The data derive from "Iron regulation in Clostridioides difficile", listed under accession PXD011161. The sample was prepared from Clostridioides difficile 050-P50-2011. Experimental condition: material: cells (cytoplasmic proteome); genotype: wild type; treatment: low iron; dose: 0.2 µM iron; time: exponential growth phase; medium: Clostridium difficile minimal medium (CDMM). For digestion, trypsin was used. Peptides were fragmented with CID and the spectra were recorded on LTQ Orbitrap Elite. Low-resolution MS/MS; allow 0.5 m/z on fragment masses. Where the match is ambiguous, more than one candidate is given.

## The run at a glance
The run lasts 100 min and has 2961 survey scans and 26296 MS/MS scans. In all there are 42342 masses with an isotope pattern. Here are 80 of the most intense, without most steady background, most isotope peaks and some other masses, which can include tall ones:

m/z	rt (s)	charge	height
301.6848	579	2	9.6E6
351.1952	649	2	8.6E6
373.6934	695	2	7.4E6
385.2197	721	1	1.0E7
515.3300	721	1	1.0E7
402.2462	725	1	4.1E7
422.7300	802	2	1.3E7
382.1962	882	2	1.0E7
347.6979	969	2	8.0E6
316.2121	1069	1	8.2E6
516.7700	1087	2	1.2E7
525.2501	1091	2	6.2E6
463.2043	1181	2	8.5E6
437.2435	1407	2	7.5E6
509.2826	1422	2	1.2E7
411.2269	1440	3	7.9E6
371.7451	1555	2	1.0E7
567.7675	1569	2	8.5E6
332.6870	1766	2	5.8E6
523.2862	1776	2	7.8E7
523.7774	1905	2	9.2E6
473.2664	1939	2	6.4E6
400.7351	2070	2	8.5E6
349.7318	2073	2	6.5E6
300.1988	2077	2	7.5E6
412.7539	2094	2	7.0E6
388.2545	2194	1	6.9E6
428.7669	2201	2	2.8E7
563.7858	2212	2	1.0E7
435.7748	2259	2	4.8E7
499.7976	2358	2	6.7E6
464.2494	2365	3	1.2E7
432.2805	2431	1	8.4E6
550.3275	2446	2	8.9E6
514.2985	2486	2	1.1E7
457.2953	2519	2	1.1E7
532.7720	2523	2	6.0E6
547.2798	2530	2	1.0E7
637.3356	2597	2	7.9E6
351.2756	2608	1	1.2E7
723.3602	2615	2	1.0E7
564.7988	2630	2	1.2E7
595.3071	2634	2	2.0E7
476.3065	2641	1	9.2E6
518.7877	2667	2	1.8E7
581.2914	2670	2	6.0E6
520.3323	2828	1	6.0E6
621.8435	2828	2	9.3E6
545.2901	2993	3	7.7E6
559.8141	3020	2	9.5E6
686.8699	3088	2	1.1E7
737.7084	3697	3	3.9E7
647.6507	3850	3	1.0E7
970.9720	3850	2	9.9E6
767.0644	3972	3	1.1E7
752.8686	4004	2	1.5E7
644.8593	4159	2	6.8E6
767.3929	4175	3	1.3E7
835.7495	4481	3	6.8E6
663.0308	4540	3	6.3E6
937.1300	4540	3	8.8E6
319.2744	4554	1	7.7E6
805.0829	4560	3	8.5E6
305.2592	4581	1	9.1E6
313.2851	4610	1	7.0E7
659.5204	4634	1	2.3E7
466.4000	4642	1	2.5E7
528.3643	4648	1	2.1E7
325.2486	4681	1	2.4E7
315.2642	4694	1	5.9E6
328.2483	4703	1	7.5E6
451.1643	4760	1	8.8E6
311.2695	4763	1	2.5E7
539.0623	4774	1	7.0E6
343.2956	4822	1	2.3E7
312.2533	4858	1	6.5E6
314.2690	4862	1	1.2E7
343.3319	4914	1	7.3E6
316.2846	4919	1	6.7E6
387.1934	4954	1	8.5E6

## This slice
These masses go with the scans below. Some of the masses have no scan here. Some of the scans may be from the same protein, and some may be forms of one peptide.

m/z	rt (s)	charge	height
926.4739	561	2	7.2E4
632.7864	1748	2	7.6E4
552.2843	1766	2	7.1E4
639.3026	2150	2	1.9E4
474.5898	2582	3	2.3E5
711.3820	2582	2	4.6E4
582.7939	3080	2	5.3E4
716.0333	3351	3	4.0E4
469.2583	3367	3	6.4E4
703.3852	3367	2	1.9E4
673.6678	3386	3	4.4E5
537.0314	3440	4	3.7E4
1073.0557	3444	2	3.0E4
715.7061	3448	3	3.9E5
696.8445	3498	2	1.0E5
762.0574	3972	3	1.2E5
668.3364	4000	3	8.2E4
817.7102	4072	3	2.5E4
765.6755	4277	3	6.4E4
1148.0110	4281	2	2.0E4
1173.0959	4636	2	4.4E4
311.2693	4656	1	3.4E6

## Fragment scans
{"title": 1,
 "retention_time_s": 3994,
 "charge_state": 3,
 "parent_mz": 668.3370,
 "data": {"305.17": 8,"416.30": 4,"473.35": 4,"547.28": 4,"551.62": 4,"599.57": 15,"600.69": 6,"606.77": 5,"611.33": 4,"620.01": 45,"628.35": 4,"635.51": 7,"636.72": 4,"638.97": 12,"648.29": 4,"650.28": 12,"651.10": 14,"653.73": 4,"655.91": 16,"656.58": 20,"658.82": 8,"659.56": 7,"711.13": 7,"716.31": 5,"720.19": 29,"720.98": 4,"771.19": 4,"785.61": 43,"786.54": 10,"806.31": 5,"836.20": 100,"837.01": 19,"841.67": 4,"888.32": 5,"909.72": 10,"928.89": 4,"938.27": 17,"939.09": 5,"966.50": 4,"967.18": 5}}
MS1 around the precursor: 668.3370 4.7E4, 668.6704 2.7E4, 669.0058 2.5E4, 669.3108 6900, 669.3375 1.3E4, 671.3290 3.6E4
Peptide: AGGFTMQLPVEDKFYATK
Conf.: 99%
Other possibilities: none close
What each peak is: y10^2 (599.57); y11^2 +L (655.91); y12^2 +Q (720.19); y13^2 +M (785.61); y14^2 +T (836.20); y15^2 +F (909.72); y16^2 +G (938.27); y17^2 +G (966.50); b8 (806.31); y5-H2O (611.33); b6-H2O (547.28); a4 (305.17)

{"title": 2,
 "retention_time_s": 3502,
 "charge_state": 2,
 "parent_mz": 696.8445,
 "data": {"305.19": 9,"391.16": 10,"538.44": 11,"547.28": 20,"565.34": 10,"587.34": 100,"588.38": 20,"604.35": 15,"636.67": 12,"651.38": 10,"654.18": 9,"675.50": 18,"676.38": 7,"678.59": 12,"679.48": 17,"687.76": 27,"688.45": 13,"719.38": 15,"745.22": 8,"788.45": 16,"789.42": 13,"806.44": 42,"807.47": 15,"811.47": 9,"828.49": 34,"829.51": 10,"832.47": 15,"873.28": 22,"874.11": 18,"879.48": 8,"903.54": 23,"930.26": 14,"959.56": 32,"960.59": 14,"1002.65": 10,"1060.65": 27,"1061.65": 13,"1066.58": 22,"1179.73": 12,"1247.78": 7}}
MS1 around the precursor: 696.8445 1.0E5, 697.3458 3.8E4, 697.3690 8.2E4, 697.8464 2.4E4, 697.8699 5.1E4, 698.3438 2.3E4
Peptide: AGGFTMQLPVEDK
Conf.: 99%
Other possibilities: none close
What each peak is: y3 +EDK (391.16); y5 +PV (587.34); y7 +QL (828.49); y8 +M (959.56); y9 +T (1060.65); y10^2 +F (604.35); b6 (565.34); b8 +QL (806.44); b9 +P (903.54); b10 +V (1002.65); y7-NH3 (811.47); y11-NH3 (1247.78); b6-H2O (547.28); b8-H2O (788.45); a4 (305.19); p-H2O^2 (687.76); y5 iso1 (588.38); b8 iso1 (807.47); y7 iso1 (829.51); y8 iso1 (960.59); y9 iso1 (1061.65)

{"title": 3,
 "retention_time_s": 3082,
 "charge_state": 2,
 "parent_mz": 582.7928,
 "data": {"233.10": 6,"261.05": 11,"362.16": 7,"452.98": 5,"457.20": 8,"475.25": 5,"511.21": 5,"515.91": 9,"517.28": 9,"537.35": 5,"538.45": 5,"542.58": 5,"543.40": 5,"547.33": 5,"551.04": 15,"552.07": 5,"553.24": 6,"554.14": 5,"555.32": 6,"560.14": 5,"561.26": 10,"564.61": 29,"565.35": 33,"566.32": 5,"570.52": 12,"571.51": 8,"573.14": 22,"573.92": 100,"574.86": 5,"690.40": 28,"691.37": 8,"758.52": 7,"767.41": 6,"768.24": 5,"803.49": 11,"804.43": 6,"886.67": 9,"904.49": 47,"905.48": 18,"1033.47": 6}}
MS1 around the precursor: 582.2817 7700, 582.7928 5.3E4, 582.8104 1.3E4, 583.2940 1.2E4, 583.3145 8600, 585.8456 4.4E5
Peptide: METIEEAITK
Conf.: 99%
Other possibilities: none close
What each peak is: y5 (561.26); y6 +E (690.40); y7 +I (803.49); y8 +T (904.49); y8^2 (452.98); y9 +E (1033.47); y9^2 (517.28); b2 +ME (261.05); b3 +T (362.16); b4 +I (475.25); y5-H2O (543.40); b4-H2O (457.20); a2 (233.10); p-H2O^2 (573.92); y6 iso1 (691.37); y8 iso1 (905.48)

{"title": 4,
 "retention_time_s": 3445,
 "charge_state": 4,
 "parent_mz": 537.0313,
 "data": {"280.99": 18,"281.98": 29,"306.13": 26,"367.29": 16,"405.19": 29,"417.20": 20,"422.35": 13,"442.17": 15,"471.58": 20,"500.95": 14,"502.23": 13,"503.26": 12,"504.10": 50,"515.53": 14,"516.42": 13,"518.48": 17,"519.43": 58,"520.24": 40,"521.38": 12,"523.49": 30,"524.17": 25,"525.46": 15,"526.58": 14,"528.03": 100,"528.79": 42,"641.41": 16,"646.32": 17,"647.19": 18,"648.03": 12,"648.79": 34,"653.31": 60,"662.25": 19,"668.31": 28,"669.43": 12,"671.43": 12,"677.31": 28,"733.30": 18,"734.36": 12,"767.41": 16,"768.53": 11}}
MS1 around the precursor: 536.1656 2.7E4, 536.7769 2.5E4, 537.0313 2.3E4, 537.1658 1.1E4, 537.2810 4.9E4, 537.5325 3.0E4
Peptide: VAEELVLKDVSTGASNDLER
Conf.: 90%
Other possibilities: none close
What each peak is: y3 +LER (417.20); y5 +ND (646.32); y6 +S (733.30); y6^2 (367.29); y10^2 (525.46); b6 (641.41); b13^2 (671.43); b5-H2O (524.17)

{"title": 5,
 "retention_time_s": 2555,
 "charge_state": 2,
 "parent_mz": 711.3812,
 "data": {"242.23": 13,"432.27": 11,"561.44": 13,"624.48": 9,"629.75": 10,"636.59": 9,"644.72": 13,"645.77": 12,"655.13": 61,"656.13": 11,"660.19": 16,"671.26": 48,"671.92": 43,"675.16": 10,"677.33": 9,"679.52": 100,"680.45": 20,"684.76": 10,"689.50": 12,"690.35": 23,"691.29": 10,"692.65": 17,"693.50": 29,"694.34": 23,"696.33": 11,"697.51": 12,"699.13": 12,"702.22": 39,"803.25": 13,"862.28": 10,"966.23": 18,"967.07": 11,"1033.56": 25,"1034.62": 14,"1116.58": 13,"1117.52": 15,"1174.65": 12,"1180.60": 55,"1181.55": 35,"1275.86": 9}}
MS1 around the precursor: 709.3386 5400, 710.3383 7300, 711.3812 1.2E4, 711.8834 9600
Relative to scan 3, the neutral mass is about 257.18 Da heavier. Recurring here: that scan's y5, y6 and y9.
Peptide: IKM(ox)ETIEEAITK
Conf.: 99%
Other possibilities: none close
What each peak is: y4 (432.27); y5 +E (561.44); y6 +E (690.35); y9 +ETI (1033.56); y10 +M(ox) (1180.60); y11^2 +K (655.13); b2 +IK (242.23); b10 (1174.65); p-H2O^2 (702.22); y6 iso1 (691.29); y9 iso1 (1034.62); y10 iso1 (1181.55)

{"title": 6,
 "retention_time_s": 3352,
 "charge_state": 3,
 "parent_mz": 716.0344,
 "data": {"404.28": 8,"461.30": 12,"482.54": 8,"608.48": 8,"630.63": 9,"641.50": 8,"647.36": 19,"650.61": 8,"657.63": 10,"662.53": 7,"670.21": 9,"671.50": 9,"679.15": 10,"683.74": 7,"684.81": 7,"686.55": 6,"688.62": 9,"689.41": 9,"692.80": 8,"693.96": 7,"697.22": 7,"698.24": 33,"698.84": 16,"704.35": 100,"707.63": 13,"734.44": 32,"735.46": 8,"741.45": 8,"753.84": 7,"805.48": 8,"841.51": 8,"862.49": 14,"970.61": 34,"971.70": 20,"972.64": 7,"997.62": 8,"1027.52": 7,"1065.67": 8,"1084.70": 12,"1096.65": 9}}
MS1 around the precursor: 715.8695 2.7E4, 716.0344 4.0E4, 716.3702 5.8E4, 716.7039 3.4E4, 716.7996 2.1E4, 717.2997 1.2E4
Peptide: VAEELVLKDVSTGASN(deam)DLER
Conf.: 80%
Other possibilities: none close
What each peak is: y5 (647.36); y6 +S (734.44); y7 +A (805.48); y8 +G (862.49); y9^2 +T (482.54); b6 (641.50); b9 +LKD (997.62); b10 +V (1096.65); b13^2 +STG (671.50); b13-H2O^2 (662.53); b14-H2O^2 (698.24); b15-H2O^2 (741.45); y6 iso1 (735.46)

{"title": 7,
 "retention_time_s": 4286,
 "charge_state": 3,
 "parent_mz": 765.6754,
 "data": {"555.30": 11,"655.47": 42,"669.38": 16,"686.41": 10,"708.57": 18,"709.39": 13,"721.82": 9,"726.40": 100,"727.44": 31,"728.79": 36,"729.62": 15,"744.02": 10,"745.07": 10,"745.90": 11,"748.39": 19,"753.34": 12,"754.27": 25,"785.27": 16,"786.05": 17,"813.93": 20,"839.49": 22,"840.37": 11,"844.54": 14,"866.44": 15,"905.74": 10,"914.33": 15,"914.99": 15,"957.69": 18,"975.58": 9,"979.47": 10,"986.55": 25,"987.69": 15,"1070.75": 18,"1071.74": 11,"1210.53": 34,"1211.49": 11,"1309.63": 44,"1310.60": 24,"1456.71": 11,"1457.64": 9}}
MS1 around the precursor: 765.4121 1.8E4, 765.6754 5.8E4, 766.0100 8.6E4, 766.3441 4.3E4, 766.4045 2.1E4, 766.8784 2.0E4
Peptide: LGPM(ox)SFDSDDEVFLGNSFSSK
Conf.: 90%
Other possibilities: none close
What each peak is: y5 (555.30); y6 +N (669.38); y7 +G (726.40); y8 +L (839.49); y9 +F (986.55); b11 (1210.53); b12 +V (1309.63); b12^2 (655.47); b13 +F (1456.71); b13^2 (728.79); b14^2 +L (785.27); b15^2 +G (813.93); b17^2 +NS (914.33); y7 iso1 (727.44); y8 iso1 (840.37); y9 iso1 (987.69); b11 iso1 (1211.49); b12 iso1 (1310.60); b13 iso1 (1457.64)

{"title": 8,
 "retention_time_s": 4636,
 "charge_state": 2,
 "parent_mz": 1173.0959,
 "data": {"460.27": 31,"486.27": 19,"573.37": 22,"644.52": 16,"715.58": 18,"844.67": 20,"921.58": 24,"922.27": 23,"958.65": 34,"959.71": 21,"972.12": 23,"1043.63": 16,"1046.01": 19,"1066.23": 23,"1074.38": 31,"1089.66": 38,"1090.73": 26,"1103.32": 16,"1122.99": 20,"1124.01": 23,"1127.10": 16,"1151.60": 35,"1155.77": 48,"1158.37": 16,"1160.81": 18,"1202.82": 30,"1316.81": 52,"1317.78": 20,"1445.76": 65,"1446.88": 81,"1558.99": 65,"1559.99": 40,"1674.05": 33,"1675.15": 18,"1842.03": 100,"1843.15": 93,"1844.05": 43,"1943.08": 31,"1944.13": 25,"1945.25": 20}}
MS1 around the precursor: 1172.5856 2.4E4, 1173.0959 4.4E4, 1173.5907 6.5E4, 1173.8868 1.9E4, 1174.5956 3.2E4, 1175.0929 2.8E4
Peptide: TPGFTPADIENLMNEAAILTAR
Conf.: 99%
Other possibilities: none close
What each peak is: y4 (460.27); y6 +AI (644.52); y7 +A (715.58); y8 +E (844.67); y9 +N (958.65); y10 +M (1089.66); y11 +L (1202.82); y12 +N (1316.81); y13 +E (1445.76); y14 +I (1558.99); y15 +D (1674.05); y17 +PA (1842.03); y17^2 (921.58); y18 +T (1943.08); y18^2 (972.12); y19^2 +F (1046.01); y20^2 +G (1074.38); y21^2 +P (1122.99); b5-H2O (486.27); y5 or a6 (573.37); y9 iso1 (959.71); y10 iso1 (1090.73); y12 iso1 (1317.78); y14 iso1 (1559.99); y15 iso1 (1675.15); y17 iso1 (1843.15); y18 iso1 (1944.13)

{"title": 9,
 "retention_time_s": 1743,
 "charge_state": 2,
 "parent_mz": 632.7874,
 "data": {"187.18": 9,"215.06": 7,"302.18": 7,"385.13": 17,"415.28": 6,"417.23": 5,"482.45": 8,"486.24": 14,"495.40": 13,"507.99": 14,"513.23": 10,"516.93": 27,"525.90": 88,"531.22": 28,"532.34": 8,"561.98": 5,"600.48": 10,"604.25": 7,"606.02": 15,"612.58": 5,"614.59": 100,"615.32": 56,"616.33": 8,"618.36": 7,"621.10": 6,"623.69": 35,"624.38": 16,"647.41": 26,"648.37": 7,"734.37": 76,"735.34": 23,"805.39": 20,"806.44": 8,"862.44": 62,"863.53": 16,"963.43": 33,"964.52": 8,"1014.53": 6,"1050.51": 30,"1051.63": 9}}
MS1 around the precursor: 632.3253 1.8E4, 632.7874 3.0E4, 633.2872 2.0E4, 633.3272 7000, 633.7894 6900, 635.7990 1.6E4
Peptide: DVSTGASN(deam)DLER
Conf.: 98%
Other possibilities: none close
What each peak is: y3 +LER (417.23); y4 +D (532.34); y5 +N(deam) (647.41); y6 +S (734.37); y7 +A (805.39); y8 +G (862.44); y9 +T (963.43); y9^2 (482.45); y10 +S (1050.51); y10^2 (525.90); b2 +DV (215.06); b3 +S (302.18); b6 +TGA (531.22); b7 +S (618.36); y10-H2O^2 (516.93); b4-H2O (385.13); b6-H2O (513.23); a2 (187.18); p-H2O^2 (623.69); y5 iso1 (648.37); y6 iso1 (735.34); y7 iso1 (806.44); y8 iso1 (863.53); y9 iso1 (964.52); y10 iso1 (1051.63)

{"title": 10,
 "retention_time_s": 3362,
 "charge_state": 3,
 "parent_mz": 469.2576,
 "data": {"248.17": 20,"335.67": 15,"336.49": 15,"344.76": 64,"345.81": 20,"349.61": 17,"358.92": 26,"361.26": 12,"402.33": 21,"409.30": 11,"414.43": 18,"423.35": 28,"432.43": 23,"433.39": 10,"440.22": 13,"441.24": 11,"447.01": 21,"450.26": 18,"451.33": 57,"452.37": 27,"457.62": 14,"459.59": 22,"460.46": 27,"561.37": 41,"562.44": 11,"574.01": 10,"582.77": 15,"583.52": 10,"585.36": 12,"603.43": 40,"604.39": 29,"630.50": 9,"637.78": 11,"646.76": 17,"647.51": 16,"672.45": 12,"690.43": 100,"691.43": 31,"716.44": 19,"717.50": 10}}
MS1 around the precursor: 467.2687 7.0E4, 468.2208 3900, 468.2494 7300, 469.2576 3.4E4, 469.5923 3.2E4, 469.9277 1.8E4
Compared with scan 5, this peptide measures about 16.00 Da lighter. Shared peaks include that scan's y4, y5 and y6.
Peptide: IKMETIEEAITK
Conf.: 99%
Other possibilities: none close
What each peak is: y2 +TK (248.17); y3 +I (361.26); y4 +A (432.43); y5 +E (561.37); y6 +E (690.43); y7^2 +I (402.33); y10^2 +MET (582.77); b5 (603.43); b6 +I (716.44); b6^2 (358.92); b7^2 +E (423.35); b11^2 (630.50); b5-H2O (585.36); y5 iso1 (562.44); y6 iso1 (691.43); b6 iso1 (717.50)

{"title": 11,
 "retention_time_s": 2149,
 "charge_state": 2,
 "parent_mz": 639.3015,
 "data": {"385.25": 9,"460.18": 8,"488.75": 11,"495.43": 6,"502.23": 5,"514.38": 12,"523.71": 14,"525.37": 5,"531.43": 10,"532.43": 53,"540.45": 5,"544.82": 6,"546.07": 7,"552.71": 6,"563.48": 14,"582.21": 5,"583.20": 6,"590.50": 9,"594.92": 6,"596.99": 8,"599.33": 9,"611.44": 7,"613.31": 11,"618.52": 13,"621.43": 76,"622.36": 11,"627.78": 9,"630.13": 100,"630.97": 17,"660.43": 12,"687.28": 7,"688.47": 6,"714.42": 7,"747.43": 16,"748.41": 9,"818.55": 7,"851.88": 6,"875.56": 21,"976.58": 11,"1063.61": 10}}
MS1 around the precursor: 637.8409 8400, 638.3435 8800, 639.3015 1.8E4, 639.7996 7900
Compared with scan 9, this peptide measures about 13.03 Da heavier. Recurring here: that scan's b6 and b7. Shifted by that mass: scan 9's y5 to 660.43, y6 to 747.43, y7 to 818.55, y8 to 875.56, y9 to 976.58.
Peptide: DVSTGASNDLE(me)R
Conf.: 70%
Other possibilities: DVSTGASND(me)LER (15%)
Positional isomers that this scan does not fully resolve.
What each peak is under the best match: y5 (660.43); y6 +S (747.43); y7 +A (818.55); y8 +G (875.56); y9 +T (976.58); y9^2 (488.75); y10 +S (1063.61); y10^2 (532.43); b5 (460.18); b6 +A (531.43); b7 +S (618.52); b4-H2O (385.25); b8-H2O (714.42); p-H2O^2 (630.13); y6 iso1 (748.41)

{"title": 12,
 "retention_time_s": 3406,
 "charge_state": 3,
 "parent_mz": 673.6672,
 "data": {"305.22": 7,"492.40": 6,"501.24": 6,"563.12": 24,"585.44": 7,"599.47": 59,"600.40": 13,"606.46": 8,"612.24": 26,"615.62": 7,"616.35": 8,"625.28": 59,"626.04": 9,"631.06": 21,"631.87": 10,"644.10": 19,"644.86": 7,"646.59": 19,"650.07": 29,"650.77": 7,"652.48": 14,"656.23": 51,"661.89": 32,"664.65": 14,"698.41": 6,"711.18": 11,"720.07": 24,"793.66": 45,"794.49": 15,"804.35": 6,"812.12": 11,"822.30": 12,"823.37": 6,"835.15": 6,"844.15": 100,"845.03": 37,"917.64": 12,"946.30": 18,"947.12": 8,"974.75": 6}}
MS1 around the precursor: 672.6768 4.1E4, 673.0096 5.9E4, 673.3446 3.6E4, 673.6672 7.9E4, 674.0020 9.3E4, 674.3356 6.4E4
Relative to scan 1, this peptide measures about 15.99 Da heavier. The peaks in common include scan 1's y10^2, y11^2 and y12^2. Moved by the same mass, divided by the ion's charge: that scan's b8 to 822.30, y13^2 to 793.66, y14^2 to 844.15, y15^2 to 917.64, y16^2 to 946.30.
Peptide: AGGFTM(ox)QLPVEDKFYATK
Conf.: 99%
Other possibilities: none close
What each peak is: y10^2 (599.47); y11^2 +L (656.23); y12^2 +Q (720.07); y13^2 +M(ox) (793.66); y14^2 +T (844.15); y15^2 +F (917.64); y16^2 +G (946.30); y17^2 +G (974.75); y17^3 (650.07); b8 (822.30); y14-H2O^2 (835.15); b8-H2O (804.35); a4 (305.22); y14^3 or b6-H2O (563.12); y15^3 or y5-NH3 (612.24); b8 iso1 (823.37)

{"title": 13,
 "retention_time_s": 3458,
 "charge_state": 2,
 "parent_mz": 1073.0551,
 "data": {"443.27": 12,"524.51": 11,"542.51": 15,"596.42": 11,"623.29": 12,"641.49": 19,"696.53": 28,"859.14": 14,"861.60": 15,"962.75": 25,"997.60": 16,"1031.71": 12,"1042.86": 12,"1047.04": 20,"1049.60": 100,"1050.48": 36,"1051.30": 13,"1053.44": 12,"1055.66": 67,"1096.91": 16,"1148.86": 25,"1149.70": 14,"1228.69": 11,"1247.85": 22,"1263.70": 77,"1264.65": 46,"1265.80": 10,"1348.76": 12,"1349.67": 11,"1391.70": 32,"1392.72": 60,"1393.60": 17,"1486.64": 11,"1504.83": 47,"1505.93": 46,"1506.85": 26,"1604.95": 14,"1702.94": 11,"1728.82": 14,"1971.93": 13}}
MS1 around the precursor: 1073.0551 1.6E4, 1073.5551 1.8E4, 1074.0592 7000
Peptide: VAEELVLKDVSTGASNDLER
Conf.: 99%
Other possibilities: none close
What each peak is: y8 (861.60); y9 +T (962.75); y10 +S (1049.60); y11 +V (1148.86); y12 +D (1263.70); y13 +K (1391.70); y13^2 (696.53); y14 +L (1504.83); y16^2 +LV (859.14); b5 (542.51); b6 +V (641.49); b9 +LKD (997.60); b10 +V (1096.91); b17 (1728.82); y10-H2O (1031.71); b5-H2O (524.51); b6-H2O or y12-H2O^2 (623.29); y10 iso1 (1050.48); y11 iso1 (1149.70); y12 iso1 (1264.65); y14 iso1 (1505.93)

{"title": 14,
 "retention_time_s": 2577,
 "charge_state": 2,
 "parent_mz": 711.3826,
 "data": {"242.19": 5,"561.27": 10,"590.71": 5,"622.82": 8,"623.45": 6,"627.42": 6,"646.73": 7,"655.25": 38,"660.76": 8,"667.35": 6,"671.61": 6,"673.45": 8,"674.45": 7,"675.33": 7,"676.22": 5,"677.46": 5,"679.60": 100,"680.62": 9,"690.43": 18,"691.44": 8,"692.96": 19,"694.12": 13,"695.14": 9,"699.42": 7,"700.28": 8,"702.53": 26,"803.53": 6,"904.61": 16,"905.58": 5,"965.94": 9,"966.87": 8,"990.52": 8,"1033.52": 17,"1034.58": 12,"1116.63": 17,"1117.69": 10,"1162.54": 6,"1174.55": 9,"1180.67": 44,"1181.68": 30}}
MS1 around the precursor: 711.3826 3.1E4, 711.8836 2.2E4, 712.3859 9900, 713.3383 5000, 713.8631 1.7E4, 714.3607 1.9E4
The same precursor as scan 5 and at about the same time. Recurring here: that scan's b2, b10, y5, y6, y9, y10 and y11^2.
Peptide: IKM(ox)ETIEEAITK
Conf.: 99%
Other possibilities: none close
What each peak is: y5 (561.27); y6 +E (690.43); y7 +I (803.53); y8 +T (904.61); y9 +E (1033.52); y10 +M(ox) (1180.67); y10^2 (590.71); y11^2 +K (655.25); b2 +IK (242.19); b8 (990.52); b10 +AI (1174.55); y6-NH3 (673.45); y10-H2O (1162.54); p-H2O^2 (702.53); y6 iso1 (691.44); y8 iso1 (905.58); y9 iso1 (1034.58); y10 iso1 (1181.68)

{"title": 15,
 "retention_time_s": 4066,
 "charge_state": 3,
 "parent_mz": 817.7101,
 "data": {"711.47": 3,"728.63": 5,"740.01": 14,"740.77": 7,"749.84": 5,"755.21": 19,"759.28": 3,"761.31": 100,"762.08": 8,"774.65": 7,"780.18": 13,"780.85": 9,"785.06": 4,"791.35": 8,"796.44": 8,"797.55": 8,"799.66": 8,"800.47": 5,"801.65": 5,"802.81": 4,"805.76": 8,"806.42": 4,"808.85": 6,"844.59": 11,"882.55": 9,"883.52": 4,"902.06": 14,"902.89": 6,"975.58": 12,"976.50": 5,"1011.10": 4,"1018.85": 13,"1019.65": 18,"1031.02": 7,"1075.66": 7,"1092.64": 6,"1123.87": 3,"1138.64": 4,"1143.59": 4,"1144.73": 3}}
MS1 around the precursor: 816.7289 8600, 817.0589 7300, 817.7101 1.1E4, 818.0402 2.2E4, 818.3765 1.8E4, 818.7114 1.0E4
Peptide: LGPM(ox)SFDSDDEVFLGNSFSSKR
Conf.: 90%
Other possibilities: none close
What each peak is: y6 (711.47); y8 +GN (882.55); y15^2 (844.59); y16^2 +D (902.06); y17^2 +F (975.58); y18^2 +S (1018.85); y19^2 +M(ox) (1092.64); y20^3 +P (761.31); y21^3 +G (780.18); y8 iso1 (883.52)

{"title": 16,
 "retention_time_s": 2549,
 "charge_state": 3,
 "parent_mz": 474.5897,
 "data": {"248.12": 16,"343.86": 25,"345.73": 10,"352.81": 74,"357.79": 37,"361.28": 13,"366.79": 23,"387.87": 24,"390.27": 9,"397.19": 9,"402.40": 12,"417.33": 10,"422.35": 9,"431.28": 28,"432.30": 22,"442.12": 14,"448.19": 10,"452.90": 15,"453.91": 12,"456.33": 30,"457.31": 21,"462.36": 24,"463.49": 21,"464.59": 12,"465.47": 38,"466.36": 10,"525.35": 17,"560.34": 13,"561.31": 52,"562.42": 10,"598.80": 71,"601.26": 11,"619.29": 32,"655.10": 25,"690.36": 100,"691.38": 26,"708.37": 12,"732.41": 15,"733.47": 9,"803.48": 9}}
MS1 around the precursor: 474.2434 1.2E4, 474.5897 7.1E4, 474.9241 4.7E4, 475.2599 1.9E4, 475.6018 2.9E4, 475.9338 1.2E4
Same neutral mass as scan 5, at another charge and at about the same time. Recurring here: that scan's y4, y5, y6 and y11^2.
Peptide: IKM(ox)ETIEEAITK
Conf.: 99%
Other possibilities: none close
What each peak is: y2 +TK (248.12); y3 +I (361.28); y4 +A (432.30); y5 +E (561.31); y6 +E (690.36); y6^2 (345.73); y7 +I (803.48); y7^2 (402.40); y8^2 +T (452.90); y11^2 +KM(ox)E (655.10); b5 (619.29); b6 +I (732.41); b6^2 (366.79); b7^2 +E (431.28); b5-H2O (601.26); b6-H2O^2 (357.79); b7-H2O^2 (422.35); y5 iso1 (562.42); y6 iso1 (691.38)

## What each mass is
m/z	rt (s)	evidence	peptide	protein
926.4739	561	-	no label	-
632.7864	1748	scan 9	DVSTGASN(deam)DLER	ATP-dependent zinc metalloprotease FtsH (A0A160X5H7)
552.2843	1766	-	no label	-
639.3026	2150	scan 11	DVSTGASNDLE(me)R (site uncertain)	ATP-dependent zinc metalloprotease FtsH (A0A160X5H7)
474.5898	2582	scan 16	IKM(ox)ETIEEAITK	ATP-dependent zinc metalloprotease FtsH (A0A160X5H7)
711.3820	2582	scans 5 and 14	IKM(ox)ETIEEAITK	ATP-dependent zinc metalloprotease FtsH (A0A160X5H7)
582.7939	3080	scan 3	METIEEAITK	ATP-dependent zinc metalloprotease FtsH (A0A160X5H7)
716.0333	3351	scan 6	VAEELVLKDVSTGASN(deam)DLER (uncertain)	ATP-dependent zinc metalloprotease FtsH (A0A160X5H7), if the peptide is right
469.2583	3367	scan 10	IKMETIEEAITK	ATP-dependent zinc metalloprotease FtsH (A0A160X5H7)
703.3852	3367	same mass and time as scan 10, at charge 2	IKMETIEEAITK	ATP-dependent zinc metalloprotease FtsH (A0A160X5H7)
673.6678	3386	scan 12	AGGFTM(ox)QLPVEDKFYATK	ATP-dependent zinc metalloprotease FtsH (A0A160X5H7)
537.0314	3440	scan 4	VAEELVLKDVSTGASNDLER	ATP-dependent zinc metalloprotease FtsH (A0A160X5H7)
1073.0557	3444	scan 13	VAEELVLKDVSTGASNDLER	ATP-dependent zinc metalloprotease FtsH (A0A160X5H7)
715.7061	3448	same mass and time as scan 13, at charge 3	VAEELVLKDVSTGASNDLER	ATP-dependent zinc metalloprotease FtsH (A0A160X5H7)
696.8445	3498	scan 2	AGGFTMQLPVEDK	ATP-dependent zinc metalloprotease FtsH (A0A160X5H7)
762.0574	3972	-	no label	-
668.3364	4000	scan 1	AGGFTMQLPVEDKFYATK	ATP-dependent zinc metalloprotease FtsH (A0A160X5H7)
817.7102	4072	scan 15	LGPM(ox)SFDSDDEVFLGNSFSSKR	ATP-dependent zinc metalloprotease FtsH (A0A160X5H7)
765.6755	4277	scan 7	LGPM(ox)SFDSDDEVFLGNSFSSK	ATP-dependent zinc metalloprotease FtsH (A0A160X5H7)
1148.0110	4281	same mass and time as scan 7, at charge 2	LGPM(ox)SFDSDDEVFLGNSFSSK	ATP-dependent zinc metalloprotease FtsH (A0A160X5H7)
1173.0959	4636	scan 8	TPGFTPADIENLMNEAAILTAR	ATP-dependent zinc metalloprotease FtsH (A0A160X5H7)
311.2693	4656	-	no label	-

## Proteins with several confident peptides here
- Scans 1, 2, 3, 4, 5, 7, 8, 9, 10, 11, 12, 13, 14, 15 and 16: 9 peptides of ATP-dependent zinc metalloprotease FtsH (ftsH_3, A0A160X5H7). These scans cover residues 364-385, 391-402, 453-470, 485-504 and 522-543 of its 656 residues. Scan 6 may belong here too.